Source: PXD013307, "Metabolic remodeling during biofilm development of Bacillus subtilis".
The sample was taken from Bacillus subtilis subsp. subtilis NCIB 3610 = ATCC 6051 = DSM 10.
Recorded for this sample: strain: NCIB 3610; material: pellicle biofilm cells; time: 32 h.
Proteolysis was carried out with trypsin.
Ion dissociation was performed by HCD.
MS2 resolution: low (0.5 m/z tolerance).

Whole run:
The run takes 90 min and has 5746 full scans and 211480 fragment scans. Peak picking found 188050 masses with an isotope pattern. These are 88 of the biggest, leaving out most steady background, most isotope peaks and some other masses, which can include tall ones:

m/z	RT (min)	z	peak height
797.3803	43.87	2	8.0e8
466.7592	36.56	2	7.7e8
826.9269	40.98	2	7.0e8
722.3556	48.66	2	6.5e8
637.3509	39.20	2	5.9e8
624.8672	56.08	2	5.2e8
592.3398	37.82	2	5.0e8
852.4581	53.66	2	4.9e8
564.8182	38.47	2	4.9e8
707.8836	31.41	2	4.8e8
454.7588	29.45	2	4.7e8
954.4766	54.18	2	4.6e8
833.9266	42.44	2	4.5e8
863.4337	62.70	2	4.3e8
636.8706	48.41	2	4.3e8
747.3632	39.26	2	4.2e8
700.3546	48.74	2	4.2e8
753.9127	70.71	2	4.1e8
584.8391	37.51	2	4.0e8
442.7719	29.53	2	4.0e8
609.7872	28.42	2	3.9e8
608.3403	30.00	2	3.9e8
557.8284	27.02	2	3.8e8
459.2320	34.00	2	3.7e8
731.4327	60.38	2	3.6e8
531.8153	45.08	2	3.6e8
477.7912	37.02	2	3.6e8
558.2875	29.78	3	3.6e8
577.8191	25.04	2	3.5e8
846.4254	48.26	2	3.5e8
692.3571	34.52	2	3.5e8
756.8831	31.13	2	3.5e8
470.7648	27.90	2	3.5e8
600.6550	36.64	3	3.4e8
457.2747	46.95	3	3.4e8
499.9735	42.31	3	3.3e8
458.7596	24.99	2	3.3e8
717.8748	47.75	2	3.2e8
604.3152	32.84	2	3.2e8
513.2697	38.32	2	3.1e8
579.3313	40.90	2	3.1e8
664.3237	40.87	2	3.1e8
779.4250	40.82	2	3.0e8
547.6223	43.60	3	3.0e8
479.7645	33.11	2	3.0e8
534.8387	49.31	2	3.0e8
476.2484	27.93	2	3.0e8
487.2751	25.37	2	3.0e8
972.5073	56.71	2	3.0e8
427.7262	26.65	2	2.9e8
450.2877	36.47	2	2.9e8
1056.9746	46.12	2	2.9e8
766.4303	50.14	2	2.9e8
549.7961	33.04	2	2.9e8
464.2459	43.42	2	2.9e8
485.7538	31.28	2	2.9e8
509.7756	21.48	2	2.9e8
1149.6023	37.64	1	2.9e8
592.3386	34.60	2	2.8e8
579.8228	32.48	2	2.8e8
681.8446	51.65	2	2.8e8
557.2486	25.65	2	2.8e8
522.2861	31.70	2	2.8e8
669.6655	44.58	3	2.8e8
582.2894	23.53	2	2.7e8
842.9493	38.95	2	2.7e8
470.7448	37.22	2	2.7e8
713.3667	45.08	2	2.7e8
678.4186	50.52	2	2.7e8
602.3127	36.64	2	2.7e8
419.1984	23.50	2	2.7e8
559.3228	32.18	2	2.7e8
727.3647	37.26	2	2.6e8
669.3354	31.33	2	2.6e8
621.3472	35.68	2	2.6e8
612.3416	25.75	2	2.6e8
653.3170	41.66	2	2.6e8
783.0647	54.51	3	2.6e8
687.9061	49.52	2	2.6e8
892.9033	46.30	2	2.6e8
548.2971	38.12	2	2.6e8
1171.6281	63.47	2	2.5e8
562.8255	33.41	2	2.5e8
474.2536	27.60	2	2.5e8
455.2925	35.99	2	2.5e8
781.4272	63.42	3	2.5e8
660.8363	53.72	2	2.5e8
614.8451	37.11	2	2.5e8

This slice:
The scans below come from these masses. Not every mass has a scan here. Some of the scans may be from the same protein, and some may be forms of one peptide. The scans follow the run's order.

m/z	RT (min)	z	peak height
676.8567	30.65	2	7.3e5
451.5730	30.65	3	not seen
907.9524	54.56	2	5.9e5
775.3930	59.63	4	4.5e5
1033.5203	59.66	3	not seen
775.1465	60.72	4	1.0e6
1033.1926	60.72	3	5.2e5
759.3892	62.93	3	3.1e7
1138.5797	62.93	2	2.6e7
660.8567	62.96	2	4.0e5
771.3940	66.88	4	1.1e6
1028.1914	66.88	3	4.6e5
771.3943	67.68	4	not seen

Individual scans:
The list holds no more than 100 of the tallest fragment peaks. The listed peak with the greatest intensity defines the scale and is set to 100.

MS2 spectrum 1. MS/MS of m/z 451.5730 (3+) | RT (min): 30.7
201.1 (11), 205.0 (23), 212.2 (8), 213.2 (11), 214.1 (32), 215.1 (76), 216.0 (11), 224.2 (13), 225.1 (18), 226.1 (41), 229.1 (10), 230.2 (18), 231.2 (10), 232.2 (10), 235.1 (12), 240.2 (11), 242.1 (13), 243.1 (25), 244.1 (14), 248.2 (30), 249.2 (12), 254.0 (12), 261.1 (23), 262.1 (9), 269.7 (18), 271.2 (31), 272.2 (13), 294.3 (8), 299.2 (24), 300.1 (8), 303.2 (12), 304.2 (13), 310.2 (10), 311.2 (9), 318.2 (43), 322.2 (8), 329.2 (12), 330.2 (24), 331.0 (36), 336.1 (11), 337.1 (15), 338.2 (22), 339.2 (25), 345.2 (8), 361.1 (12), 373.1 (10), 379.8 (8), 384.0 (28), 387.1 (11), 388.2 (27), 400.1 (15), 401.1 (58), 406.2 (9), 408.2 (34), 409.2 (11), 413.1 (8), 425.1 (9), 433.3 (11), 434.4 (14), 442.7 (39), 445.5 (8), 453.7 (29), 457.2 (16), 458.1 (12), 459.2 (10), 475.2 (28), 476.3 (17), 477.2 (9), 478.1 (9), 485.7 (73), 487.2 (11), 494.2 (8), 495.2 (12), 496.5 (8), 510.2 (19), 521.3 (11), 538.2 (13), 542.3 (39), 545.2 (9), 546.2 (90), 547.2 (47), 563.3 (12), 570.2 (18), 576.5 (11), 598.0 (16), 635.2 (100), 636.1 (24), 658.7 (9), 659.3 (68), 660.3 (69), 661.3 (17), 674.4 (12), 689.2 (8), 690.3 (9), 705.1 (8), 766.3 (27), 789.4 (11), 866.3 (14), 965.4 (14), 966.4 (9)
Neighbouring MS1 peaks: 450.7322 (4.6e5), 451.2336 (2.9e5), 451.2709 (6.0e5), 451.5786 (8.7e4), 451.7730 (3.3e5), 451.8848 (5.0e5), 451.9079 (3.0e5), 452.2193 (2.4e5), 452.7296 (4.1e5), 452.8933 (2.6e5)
Potential peptides:
- SATKVTEDLFNK, 90%
Protein: D-3-phosphoglycerate dehydrogenase (serA, P35136)
Fragment ions: y3 at 408.2 | b4 at 388.2 | y2 at 261.1 | y10 2+ at 598.0 | y7 at 866.3 | y8 at 965.4 | b3-H2O at 242.1 | y3 13C at 409.2 | b5 at 487.2 | y4 at 521.3 | y8 13C at 966.4 | p-H2O 3+ at 445.5

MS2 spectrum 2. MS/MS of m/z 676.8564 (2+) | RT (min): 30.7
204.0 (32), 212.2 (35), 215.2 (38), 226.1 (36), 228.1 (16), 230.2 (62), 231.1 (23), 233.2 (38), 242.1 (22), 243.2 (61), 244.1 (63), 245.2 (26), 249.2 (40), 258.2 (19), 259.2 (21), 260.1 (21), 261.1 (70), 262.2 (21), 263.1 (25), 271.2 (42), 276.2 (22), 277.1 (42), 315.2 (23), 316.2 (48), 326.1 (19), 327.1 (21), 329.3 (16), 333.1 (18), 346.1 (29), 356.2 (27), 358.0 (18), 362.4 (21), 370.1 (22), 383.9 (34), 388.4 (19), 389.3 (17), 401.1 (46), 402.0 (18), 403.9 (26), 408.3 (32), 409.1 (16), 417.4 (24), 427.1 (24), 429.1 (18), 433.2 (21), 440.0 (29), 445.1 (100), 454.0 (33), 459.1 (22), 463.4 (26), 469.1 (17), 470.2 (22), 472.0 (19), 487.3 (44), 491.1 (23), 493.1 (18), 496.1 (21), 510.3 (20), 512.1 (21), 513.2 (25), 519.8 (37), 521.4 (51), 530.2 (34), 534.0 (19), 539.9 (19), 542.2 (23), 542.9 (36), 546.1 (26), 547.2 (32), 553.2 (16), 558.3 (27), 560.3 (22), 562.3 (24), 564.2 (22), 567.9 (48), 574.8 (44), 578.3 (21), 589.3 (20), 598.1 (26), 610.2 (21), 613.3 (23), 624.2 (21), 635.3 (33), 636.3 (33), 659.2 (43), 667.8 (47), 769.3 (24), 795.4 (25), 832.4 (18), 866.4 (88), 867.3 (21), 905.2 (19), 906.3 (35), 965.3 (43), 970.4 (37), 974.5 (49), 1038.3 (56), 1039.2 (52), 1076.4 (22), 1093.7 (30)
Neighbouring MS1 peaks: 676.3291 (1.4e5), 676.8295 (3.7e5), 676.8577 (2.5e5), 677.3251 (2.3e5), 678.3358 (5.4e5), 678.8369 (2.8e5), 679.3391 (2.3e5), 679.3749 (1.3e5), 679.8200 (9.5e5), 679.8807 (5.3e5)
The same neutral mass as scan 1, at another charge and at about the same time. The peaks in common include scan 1's b5, y2, y3, y4 and y7.
Potential peptides:
- SATKVTEDLFNK, 99%
Protein: D-3-phosphoglycerate dehydrogenase (serA, P35136)
Fragment ions: y7 at 866.4 | y2 at 261.1 | y2-H2O at 243.2 | y4 at 521.4 | p-H2O 2+ at 667.8 | b5 at 487.3 | y5 at 636.3 | y3 at 408.3 | y9 at 1093.7 | b4-H2O at 370.1 | b3-H2O at 242.1 | b5-NH3 at 470.2 | b3 at 260.1 | y7 13C at 867.3 | b8 at 832.4

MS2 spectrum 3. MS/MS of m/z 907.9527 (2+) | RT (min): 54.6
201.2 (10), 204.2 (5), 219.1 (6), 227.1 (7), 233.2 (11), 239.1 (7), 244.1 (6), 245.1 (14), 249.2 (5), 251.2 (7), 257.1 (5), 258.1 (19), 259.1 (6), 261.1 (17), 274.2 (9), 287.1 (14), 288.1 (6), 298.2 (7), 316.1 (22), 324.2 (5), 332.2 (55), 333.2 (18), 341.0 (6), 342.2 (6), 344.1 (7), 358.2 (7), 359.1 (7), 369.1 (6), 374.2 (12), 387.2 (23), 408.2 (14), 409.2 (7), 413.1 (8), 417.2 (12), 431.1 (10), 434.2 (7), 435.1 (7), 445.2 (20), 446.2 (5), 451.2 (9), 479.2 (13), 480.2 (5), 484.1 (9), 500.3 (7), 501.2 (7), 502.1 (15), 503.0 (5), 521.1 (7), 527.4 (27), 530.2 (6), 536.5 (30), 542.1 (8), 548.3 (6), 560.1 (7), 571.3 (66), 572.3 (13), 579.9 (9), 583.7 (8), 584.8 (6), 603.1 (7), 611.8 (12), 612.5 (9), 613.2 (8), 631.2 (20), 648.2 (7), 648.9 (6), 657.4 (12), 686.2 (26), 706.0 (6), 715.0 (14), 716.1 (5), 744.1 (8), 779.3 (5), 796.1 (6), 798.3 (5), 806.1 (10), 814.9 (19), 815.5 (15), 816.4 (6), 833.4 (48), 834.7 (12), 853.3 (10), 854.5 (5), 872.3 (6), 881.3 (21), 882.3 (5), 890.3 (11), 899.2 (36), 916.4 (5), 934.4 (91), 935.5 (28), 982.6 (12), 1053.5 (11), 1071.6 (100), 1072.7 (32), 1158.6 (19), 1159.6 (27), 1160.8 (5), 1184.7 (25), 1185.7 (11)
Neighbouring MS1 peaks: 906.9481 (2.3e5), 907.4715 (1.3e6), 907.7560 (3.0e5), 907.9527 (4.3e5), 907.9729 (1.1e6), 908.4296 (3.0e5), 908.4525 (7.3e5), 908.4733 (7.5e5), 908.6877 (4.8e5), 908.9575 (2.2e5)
Potential peptides:
- ADAEDELHTFDALLVR, 99%
Protein: D-3-phosphoglycerate dehydrogenase (serA, P35136)
Fragment ions: y9 at 1071.6 | y8 at 934.4 | y5 at 571.3 | y7 at 833.4 | p-H2O 2+ at 899.2 | y9 13C at 1072.7 | y9 2+ at 536.5 | y8 13C at 935.5 | y10 at 1184.7 | y3 or b4 at 387.2 | b8 at 881.3 | b6 at 631.2 | b3 at 258.1 | y14 2+ at 814.9 | b5 at 502.1 | y7-H2O at 815.5 | y12 2+ or b13 2+ at 715.0 | y5 13C at 572.3 | y11 2+ at 657.4 | y9-H2O at 1053.5 | y10 13C at 1185.7 | y2 at 274.2 | b5-H2O at 484.1 | b6-H2O at 613.2 | a4 at 359.1 | y4 at 500.3 | y15 2+ at 872.3 | b4-H2O at 369.1 | y2-NH3 at 257.1 | b5 13C at 503.0 | y13 2+ at 779.3 | b8 13C at 882.3 | y8-H2O at 916.4

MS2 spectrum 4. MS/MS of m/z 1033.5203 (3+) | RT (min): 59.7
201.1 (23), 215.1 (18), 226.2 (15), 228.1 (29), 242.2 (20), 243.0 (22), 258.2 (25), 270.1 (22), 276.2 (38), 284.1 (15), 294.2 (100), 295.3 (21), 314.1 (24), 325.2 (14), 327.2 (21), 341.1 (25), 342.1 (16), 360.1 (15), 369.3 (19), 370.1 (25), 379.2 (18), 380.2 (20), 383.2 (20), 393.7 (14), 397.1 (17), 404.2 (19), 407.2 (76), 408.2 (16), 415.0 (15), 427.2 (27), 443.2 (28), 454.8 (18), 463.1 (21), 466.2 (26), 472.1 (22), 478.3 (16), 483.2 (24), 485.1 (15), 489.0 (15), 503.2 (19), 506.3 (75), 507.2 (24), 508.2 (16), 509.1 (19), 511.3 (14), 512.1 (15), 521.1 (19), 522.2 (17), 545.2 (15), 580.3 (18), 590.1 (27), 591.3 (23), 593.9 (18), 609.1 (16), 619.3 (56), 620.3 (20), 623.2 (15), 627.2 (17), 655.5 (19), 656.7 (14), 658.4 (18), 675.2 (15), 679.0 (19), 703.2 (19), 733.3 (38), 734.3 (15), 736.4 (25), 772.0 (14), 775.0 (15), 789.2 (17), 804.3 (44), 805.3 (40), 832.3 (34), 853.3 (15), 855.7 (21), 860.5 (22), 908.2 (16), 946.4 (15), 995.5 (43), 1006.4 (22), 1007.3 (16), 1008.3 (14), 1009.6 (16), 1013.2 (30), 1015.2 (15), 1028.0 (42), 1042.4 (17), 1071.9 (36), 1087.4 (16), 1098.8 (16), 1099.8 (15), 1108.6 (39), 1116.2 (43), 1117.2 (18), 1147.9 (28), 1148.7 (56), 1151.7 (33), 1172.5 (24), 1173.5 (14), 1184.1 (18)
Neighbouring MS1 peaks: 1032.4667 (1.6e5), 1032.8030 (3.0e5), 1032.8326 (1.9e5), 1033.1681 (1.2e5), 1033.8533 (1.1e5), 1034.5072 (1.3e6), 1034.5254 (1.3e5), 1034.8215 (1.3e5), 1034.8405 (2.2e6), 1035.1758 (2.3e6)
Potential peptides:
- HGVIVINAPNGN(deam)TISTAEHTFAMISSLM(ox)R, 25%
- HGVIVINAPN(deam)GNTISTAEHTFAMISSLM(ox)R, 25%
- HGVIVINAPNGNTISTAEHTFAMISSLM(ox)R via the M+1 peak, 5%
Protein: D-3-phosphoglycerate dehydrogenase (serA, P35136), if the peptide is right
Fragment ions (top candidate): b3 at 294.2 | b4 at 407.2 | b5 at 506.3 | b6 at 619.3 | b8 at 804.3 | b7 at 733.3 | y10 at 1172.5 | b5 13C at 507.2 | b6 13C at 620.3 | y19 2+ at 1042.4 | y5 at 609.1 | b4 13C at 408.2 | y7 at 853.3 | b7 13C at 734.3 | y10 13C at 1173.5

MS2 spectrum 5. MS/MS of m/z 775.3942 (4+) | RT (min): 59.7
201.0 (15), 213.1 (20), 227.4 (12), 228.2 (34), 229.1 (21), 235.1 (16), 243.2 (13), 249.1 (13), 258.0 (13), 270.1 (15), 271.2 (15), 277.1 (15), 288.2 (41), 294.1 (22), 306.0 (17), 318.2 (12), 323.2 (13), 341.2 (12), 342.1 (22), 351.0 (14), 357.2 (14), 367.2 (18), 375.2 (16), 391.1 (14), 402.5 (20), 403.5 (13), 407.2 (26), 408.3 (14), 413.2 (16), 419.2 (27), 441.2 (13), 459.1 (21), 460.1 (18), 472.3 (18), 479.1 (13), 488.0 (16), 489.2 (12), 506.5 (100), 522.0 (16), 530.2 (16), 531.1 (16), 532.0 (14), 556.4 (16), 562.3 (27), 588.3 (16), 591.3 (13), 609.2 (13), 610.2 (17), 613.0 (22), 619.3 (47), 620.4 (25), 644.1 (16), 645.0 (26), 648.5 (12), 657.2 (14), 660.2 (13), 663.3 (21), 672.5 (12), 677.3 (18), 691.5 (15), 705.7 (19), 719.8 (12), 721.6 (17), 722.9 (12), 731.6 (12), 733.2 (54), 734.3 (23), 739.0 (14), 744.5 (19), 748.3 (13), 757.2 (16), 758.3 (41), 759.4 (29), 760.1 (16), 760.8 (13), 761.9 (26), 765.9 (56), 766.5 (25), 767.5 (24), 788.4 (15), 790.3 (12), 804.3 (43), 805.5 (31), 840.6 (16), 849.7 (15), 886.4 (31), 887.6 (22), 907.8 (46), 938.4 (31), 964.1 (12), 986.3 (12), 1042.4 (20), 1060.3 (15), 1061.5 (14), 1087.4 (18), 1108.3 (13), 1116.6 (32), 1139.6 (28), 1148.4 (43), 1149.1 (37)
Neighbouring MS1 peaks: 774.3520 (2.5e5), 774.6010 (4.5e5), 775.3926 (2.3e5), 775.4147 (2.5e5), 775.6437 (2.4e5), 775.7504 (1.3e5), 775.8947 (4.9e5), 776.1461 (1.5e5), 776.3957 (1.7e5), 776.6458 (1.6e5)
Potential peptides:
- HGVIVINAPN(deam)GNTISTAEHTFAMISSLM(ox)R, 85%
Protein: D-3-phosphoglycerate dehydrogenase (serA, P35136)
Fragment ions: y21 3+ at 765.9 | b7 at 733.2 | b6 at 619.3 | y21 2+ at 1148.4 | b8 at 804.3 | b18-H2O 2+ at 886.4 | b4 at 407.2 | b13 2+ at 645.0 | b6 13C at 620.4 | b7 13C at 734.3 | b3 at 294.1 | b7 2+ at 367.2 | y5 at 609.2 | b19 2+ at 964.1

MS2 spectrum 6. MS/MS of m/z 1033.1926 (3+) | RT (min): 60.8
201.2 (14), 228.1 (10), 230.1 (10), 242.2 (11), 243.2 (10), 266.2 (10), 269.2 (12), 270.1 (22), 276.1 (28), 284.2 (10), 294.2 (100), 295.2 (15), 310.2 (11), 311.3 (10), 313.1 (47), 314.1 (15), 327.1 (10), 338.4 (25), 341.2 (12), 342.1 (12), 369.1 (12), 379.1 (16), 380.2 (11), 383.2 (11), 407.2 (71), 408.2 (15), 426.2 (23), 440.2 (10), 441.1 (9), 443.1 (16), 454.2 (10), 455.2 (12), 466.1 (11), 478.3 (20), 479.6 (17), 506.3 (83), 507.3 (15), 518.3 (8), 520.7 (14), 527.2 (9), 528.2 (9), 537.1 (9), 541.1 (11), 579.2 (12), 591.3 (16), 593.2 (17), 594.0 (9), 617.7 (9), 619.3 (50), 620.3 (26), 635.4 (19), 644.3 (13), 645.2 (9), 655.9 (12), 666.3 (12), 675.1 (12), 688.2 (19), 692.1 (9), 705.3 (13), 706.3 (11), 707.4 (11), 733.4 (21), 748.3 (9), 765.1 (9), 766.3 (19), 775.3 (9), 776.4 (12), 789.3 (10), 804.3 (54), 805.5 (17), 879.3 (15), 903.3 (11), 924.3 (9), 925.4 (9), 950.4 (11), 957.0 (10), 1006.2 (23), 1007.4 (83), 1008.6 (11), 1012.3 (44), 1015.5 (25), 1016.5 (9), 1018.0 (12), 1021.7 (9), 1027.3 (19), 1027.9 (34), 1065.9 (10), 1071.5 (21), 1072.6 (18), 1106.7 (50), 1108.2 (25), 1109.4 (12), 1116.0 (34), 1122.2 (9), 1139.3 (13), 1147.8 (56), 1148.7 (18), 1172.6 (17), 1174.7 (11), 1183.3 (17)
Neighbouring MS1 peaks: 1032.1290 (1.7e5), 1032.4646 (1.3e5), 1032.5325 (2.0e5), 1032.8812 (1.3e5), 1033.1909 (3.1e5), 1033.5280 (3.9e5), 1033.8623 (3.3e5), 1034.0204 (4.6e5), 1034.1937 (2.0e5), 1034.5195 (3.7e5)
Relative to scan 5, this peptide measures about 0.99 Da lighter. Shared peaks include that scan's b3, b4, b6 and b7.
Potential peptides:
- HGVIVINAPNGNTISTAEHTFAM(ox)ISSLMR, 85%
- HGVIVINAPNGNTISTAEHTFAMISSLM(ox)R, 15%
Protein: D-3-phosphoglycerate dehydrogenase (serA, P35136)
Fragment ions (top candidate): b3 at 294.2 | y4 or b5 at 506.3 | b4 at 407.2 | y21 2+ at 1147.8 | b6 at 619.3 | b3-H2O at 276.1 | b6 13C at 620.3 | b10 at 1015.5 | b7 at 733.4 | y9 at 1071.5 | y22 2+ at 1183.3 | y10 at 1172.6 | b4 13C at 408.2 | b13 2+ at 644.3 | y6 at 706.3 | b6 2+ at 310.2 | b10 13C at 1016.5

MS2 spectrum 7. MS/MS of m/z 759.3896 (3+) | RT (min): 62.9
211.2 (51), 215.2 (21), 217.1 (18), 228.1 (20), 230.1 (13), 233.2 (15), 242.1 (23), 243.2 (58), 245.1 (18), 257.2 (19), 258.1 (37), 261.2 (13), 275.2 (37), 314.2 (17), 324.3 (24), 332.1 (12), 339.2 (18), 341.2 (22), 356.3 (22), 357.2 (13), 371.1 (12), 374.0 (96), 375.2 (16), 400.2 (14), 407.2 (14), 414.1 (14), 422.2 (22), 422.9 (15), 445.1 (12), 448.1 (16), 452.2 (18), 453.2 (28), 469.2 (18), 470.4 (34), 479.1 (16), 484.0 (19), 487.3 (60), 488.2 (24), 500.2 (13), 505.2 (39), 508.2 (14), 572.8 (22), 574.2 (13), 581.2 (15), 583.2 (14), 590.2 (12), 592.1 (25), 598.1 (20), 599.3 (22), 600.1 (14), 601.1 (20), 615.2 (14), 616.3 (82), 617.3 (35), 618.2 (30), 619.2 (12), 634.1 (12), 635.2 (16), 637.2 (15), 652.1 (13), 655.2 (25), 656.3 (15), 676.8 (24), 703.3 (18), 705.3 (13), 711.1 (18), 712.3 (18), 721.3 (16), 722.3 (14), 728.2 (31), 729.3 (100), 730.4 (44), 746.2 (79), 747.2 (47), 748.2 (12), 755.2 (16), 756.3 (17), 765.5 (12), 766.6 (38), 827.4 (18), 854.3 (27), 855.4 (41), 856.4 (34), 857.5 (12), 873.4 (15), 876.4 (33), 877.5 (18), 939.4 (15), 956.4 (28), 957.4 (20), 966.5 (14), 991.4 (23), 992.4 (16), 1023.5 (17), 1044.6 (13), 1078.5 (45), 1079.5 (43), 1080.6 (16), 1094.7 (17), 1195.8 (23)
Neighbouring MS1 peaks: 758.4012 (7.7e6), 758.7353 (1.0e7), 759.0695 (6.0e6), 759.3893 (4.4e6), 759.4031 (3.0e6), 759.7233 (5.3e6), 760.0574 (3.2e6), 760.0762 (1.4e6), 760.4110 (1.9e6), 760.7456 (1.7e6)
Potential peptides:
- MSNDGLQPLIESDFIEIVQK, 99%
Protein: D-3-phosphoglycerate dehydrogenase (serA, P35136)
Fragment ions: y6 at 729.3 | y3 at 374.0 | y5 at 616.3 | b7 at 746.2 | y4 at 487.3 | b7 13C at 747.2 | y9 at 1078.5 | y6 13C at 730.4 | b5 at 505.2 | y2 at 275.2 | y5 13C at 617.3 | y7 at 876.4 | b9 at 956.4 | y4 13C at 488.2 | y8 at 991.4 | y5-NH3 at 599.3 | b6-NH3 at 601.1 | b9 13C at 957.4 | y7 13C at 877.5 | b4 at 448.1 | y3 13C at 375.2 | y8 13C at 992.4 | b9-NH3 at 939.4 | a6 at 590.2

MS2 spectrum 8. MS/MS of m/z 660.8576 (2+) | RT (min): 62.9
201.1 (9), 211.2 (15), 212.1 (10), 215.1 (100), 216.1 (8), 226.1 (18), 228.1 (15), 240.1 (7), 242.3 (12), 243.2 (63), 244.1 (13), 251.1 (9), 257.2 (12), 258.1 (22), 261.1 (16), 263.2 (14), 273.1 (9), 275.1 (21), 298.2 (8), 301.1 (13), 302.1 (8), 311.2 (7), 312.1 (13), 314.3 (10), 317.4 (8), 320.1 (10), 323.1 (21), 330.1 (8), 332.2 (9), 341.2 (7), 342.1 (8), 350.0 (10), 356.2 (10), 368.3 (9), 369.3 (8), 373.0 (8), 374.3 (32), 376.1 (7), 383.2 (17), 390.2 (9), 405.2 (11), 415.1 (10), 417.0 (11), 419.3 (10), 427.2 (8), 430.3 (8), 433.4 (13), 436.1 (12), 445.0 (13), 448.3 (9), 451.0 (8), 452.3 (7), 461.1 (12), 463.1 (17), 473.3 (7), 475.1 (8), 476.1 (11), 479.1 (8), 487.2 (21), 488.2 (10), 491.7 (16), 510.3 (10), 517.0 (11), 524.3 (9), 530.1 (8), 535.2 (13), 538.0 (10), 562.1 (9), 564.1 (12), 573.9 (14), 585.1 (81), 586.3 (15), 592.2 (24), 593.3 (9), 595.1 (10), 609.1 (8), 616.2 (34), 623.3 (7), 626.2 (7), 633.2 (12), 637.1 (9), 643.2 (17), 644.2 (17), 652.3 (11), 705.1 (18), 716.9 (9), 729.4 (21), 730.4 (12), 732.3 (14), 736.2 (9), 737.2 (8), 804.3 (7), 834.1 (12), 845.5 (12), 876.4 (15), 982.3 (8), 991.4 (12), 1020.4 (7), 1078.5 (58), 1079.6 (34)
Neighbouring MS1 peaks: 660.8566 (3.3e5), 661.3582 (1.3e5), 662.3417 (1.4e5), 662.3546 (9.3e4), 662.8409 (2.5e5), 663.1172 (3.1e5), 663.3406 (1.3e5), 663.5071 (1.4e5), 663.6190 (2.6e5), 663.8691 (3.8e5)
Against scan 7, this peptide measures about 955.45 Da lighter. The two peak together, so the shorter may have broken off the longer in the ion source. The peaks in common include scan 7's y2, y3, y4, y5, y6, y7, y8 and y9.
Potential peptides:
- IESDFIEIVQK, 99%
Protein: D-3-phosphoglycerate dehydrogenase (serA, P35136)
Fragment ions: a2 at 215.1 | b2 at 243.2 | y9 at 1078.5 | y5 at 616.2 | y9 13C at 1079.6 | y3 at 374.3 | b5 at 592.2 | y2 at 275.1 | y4 at 487.2 | y6 at 729.4 | y7 at 876.4 | b4 at 445.0 | b3-H2O at 312.1 | y8 at 991.4 | y6 13C at 730.4 | b5 13C at 593.3 | b3 at 330.1 | b4-H2O at 427.2

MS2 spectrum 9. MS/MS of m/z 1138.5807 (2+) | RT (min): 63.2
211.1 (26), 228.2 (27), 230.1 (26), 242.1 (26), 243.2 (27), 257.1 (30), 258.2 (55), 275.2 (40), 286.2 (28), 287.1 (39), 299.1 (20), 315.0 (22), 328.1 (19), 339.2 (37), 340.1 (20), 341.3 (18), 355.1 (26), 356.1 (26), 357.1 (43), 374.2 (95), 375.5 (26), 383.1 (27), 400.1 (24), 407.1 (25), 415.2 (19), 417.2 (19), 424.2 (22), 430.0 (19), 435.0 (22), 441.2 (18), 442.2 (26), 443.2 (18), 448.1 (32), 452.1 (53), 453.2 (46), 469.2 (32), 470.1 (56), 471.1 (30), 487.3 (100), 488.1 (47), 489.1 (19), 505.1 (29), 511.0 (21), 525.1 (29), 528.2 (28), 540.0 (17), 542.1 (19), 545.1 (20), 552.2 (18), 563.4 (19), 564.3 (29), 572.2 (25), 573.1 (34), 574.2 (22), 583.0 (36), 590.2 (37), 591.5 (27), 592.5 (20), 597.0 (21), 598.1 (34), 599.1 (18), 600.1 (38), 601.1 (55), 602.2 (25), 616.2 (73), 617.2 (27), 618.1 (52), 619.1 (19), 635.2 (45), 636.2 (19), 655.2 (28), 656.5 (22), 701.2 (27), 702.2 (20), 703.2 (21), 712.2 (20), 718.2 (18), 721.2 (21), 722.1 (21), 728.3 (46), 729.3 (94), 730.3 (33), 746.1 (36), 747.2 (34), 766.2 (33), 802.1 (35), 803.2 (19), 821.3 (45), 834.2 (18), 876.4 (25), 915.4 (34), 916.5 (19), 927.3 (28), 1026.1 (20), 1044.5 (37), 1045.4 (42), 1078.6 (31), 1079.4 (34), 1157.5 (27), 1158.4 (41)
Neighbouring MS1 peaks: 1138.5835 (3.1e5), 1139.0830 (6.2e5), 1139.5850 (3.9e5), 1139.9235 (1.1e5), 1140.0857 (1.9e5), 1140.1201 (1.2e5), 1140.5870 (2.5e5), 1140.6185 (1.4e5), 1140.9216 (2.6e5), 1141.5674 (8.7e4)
Same neutral mass as scan 7, in a different charge state and at about the same time. Recurring here: scan 7's b7, y2, y3, y4, y5, y6, y7 and y9.
Potential peptides:
- MSNDGLQPLIESDFIEIVQK, 99%
Protein: D-3-phosphoglycerate dehydrogenase (serA, P35136)
Fragment ions: y4 at 487.3 | y3 at 374.2 | y6 at 729.3 | y5 at 616.2 | b6-NH3 at 601.1 | b6 at 618.1 | b7-H2O at 728.3 | y2 at 275.2 | b6-H2O at 600.1 | b7 at 746.1 | y6 13C at 730.3 | y4-H2O at 469.2 | b4 at 448.1 | y9 at 1078.6 | y2-H2O at 257.1 | b5 at 505.1 | y5 13C at 617.2 | y3-H2O at 356.1 | y7 at 876.4 | b6-NH3 13C at 602.2 | b3-H2O at 315.0 | b6 13C at 619.1 | b4-H2O at 430.0 | a7 at 718.2

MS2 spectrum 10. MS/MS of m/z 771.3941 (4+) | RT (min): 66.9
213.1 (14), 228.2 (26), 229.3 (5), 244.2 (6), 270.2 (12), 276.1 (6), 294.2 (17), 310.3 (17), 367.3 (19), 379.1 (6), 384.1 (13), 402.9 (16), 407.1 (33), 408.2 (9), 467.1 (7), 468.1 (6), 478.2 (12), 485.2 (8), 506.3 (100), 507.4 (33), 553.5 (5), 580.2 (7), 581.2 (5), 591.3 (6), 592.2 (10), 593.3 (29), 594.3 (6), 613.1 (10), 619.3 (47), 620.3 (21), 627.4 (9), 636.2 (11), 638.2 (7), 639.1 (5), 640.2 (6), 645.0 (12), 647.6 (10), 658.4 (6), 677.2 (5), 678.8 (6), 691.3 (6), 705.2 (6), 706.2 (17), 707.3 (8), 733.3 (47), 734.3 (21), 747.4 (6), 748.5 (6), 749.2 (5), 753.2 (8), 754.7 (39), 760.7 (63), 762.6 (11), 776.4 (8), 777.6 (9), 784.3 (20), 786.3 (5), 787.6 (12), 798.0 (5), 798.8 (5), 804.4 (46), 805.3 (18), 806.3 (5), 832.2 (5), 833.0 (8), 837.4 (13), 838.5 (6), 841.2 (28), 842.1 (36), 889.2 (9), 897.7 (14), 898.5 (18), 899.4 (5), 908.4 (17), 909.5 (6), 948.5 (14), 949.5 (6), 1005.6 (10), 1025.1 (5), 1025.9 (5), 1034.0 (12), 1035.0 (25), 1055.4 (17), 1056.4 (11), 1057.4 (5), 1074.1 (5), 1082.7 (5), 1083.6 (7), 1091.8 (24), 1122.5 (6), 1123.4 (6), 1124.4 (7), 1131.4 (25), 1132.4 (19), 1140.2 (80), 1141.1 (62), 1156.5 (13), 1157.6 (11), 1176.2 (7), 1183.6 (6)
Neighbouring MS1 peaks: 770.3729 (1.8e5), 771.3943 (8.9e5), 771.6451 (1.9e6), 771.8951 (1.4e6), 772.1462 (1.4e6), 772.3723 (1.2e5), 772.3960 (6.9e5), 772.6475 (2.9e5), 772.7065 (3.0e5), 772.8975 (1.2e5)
Against scan 5, the neutral mass is about 16.00 Da lighter. The peaks in common include that scan's b3, b4, b6, b7, b7 2+, b8 and b13 2+. Moved by the same mass, divided by the ion's charge: scan 5's y5 to 593.3, y21 2+ to 1140.2, y21 3+ to 760.7.
Potential peptides:
- HGVIVINAPN(deam)GNTISTAEHTFAMISSLMR, 95%
Protein: D-3-phosphoglycerate dehydrogenase (serA, P35136)
Fragment ions: b5 or y4 at 506.3 | y21 2+ at 1140.2 | y21 3+ at 760.7 | b6 at 619.3 | b7 at 733.3 | b8 at 804.4 | b4 at 407.1 | y5 at 593.3 | y15 2+ at 841.2 | b7 13C at 734.3 | b6 13C at 620.3 | y22 3+ at 784.3 | b7 2+ at 367.3 | b8 13C at 805.3 | b3 at 294.2 | y6 at 706.2 | b6 2+ at 310.3 | y9 at 1055.4 | y8 at 908.4 | b8 2+ at 402.9 | y17 2+ at 948.5 | y10 at 1156.5 | y7 at 837.4 | y19 2+ at 1034.0 | b13 2+ at 645.0 | a5 at 478.2 | y10 13C at 1157.6 | y18 2+ or b20-H2O 2+ at 1005.6 | b4 13C at 408.2 | y6 13C at 707.3 | a8 at 776.4 | b22 2+ at 1123.4 | y13 2+ at 747.4 | y7 13C at 838.5 | a6 at 591.3 | b3-H2O at 276.1 | a4 at 379.1 | y8 13C at 909.5 | y14 2+ at 798.0

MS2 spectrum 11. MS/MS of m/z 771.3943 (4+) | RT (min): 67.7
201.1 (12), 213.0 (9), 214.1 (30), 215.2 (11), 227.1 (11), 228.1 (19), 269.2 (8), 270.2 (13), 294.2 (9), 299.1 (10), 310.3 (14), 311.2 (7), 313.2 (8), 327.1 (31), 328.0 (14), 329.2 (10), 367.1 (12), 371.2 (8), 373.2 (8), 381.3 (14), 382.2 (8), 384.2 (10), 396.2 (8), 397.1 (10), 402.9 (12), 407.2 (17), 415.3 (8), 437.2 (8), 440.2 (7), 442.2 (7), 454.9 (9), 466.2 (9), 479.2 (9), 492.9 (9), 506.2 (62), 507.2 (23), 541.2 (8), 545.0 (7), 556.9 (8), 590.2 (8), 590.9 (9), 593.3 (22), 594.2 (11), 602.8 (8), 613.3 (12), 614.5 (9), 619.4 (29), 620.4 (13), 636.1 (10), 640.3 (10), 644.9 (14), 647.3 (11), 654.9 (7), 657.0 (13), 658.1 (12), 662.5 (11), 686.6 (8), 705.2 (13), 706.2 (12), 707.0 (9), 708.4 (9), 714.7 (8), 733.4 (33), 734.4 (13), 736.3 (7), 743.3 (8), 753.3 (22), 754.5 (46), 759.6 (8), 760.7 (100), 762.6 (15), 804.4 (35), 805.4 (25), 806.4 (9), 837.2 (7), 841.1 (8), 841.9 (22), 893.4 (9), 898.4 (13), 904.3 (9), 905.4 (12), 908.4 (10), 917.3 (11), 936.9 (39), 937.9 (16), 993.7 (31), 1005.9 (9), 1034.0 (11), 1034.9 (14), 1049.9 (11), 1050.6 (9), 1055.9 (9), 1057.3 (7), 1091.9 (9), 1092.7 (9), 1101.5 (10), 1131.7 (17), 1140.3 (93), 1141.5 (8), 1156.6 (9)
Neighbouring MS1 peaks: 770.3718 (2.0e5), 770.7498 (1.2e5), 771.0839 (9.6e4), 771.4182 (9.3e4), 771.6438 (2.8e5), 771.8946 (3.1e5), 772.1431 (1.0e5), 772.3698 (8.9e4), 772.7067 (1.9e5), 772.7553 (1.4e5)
The same precursor as scan 10. The peaks in common include scan 10's b8 2+, b13 2+, y5, y8, y10, y19 2+, y21 2+ and y21 3+.
Potential peptides:
- HGVIVINAPN(deam)GNTISTAEHTFAMISSLMR, 80%
- HGVIVINAPNGN(deam)TISTAEHTFAMISSLMR, 15%
Protein: D-3-phosphoglycerate dehydrogenase (serA, P35136)
Fragment ions (top candidate): y21 3+ at 760.7 | y21 2+ at 1140.3 | y4 at 506.2 | b8 at 804.4 | b7 at 733.4 | b6 at 619.4 | y4 13C at 507.2 | y5 at 593.3 | b4 at 407.2 | b13 2+ at 644.9 | b6 2+ at 310.3 | y16 2+ at 898.4 | b7 13C at 734.4 | b6 13C at 620.4 | b8 2+ at 402.9 | y19 2+ at 1034.0 | y8 at 908.4 | b3 at 294.2 | y10 at 1156.6 | y20 2+ at 1091.9 | y8 2+ at 454.9

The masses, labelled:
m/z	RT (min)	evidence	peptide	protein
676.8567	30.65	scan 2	SATKVTEDLFNK	serA
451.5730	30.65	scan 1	SATKVTEDLFNK	serA
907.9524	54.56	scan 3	ADAEDELHTFDALLVR	serA
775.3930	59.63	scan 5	HGVIVINAPN(deam)GNTISTAEHTFAMISSLM(ox)R	serA
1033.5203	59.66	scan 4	HGVIVINAPNGN(deam)TISTAEHTFAMISSLM(ox)R (only a guess)	serA, if the peptide is right
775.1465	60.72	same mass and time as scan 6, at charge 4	HGVIVINAPNGNTISTAEHTFAM(ox)ISSLMR (site uncertain)	serA
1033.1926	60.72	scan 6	HGVIVINAPNGNTISTAEHTFAM(ox)ISSLMR (site uncertain)	serA
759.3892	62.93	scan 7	MSNDGLQPLIESDFIEIVQK	serA
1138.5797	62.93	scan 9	MSNDGLQPLIESDFIEIVQK	serA
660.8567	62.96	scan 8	IESDFIEIVQK	serA
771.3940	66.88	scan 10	HGVIVINAPN(deam)GNTISTAEHTFAMISSLMR	serA
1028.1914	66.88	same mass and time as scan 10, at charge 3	HGVIVINAPN(deam)GNTISTAEHTFAMISSLMR	serA
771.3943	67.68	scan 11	HGVIVINAPN(deam)GNTISTAEHTFAMISSLMR (site uncertain)	serA

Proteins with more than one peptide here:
- Scans 1, 2, 3, 5, 6, 7, 8, 9, 10 and 11: 5 peptides of D-3-phosphoglycerate dehydrogenase (serA, P35136). These scans cover residues 10-29, 32-59 and 84-112 of its 525 residues. Scan 4 may belong here too.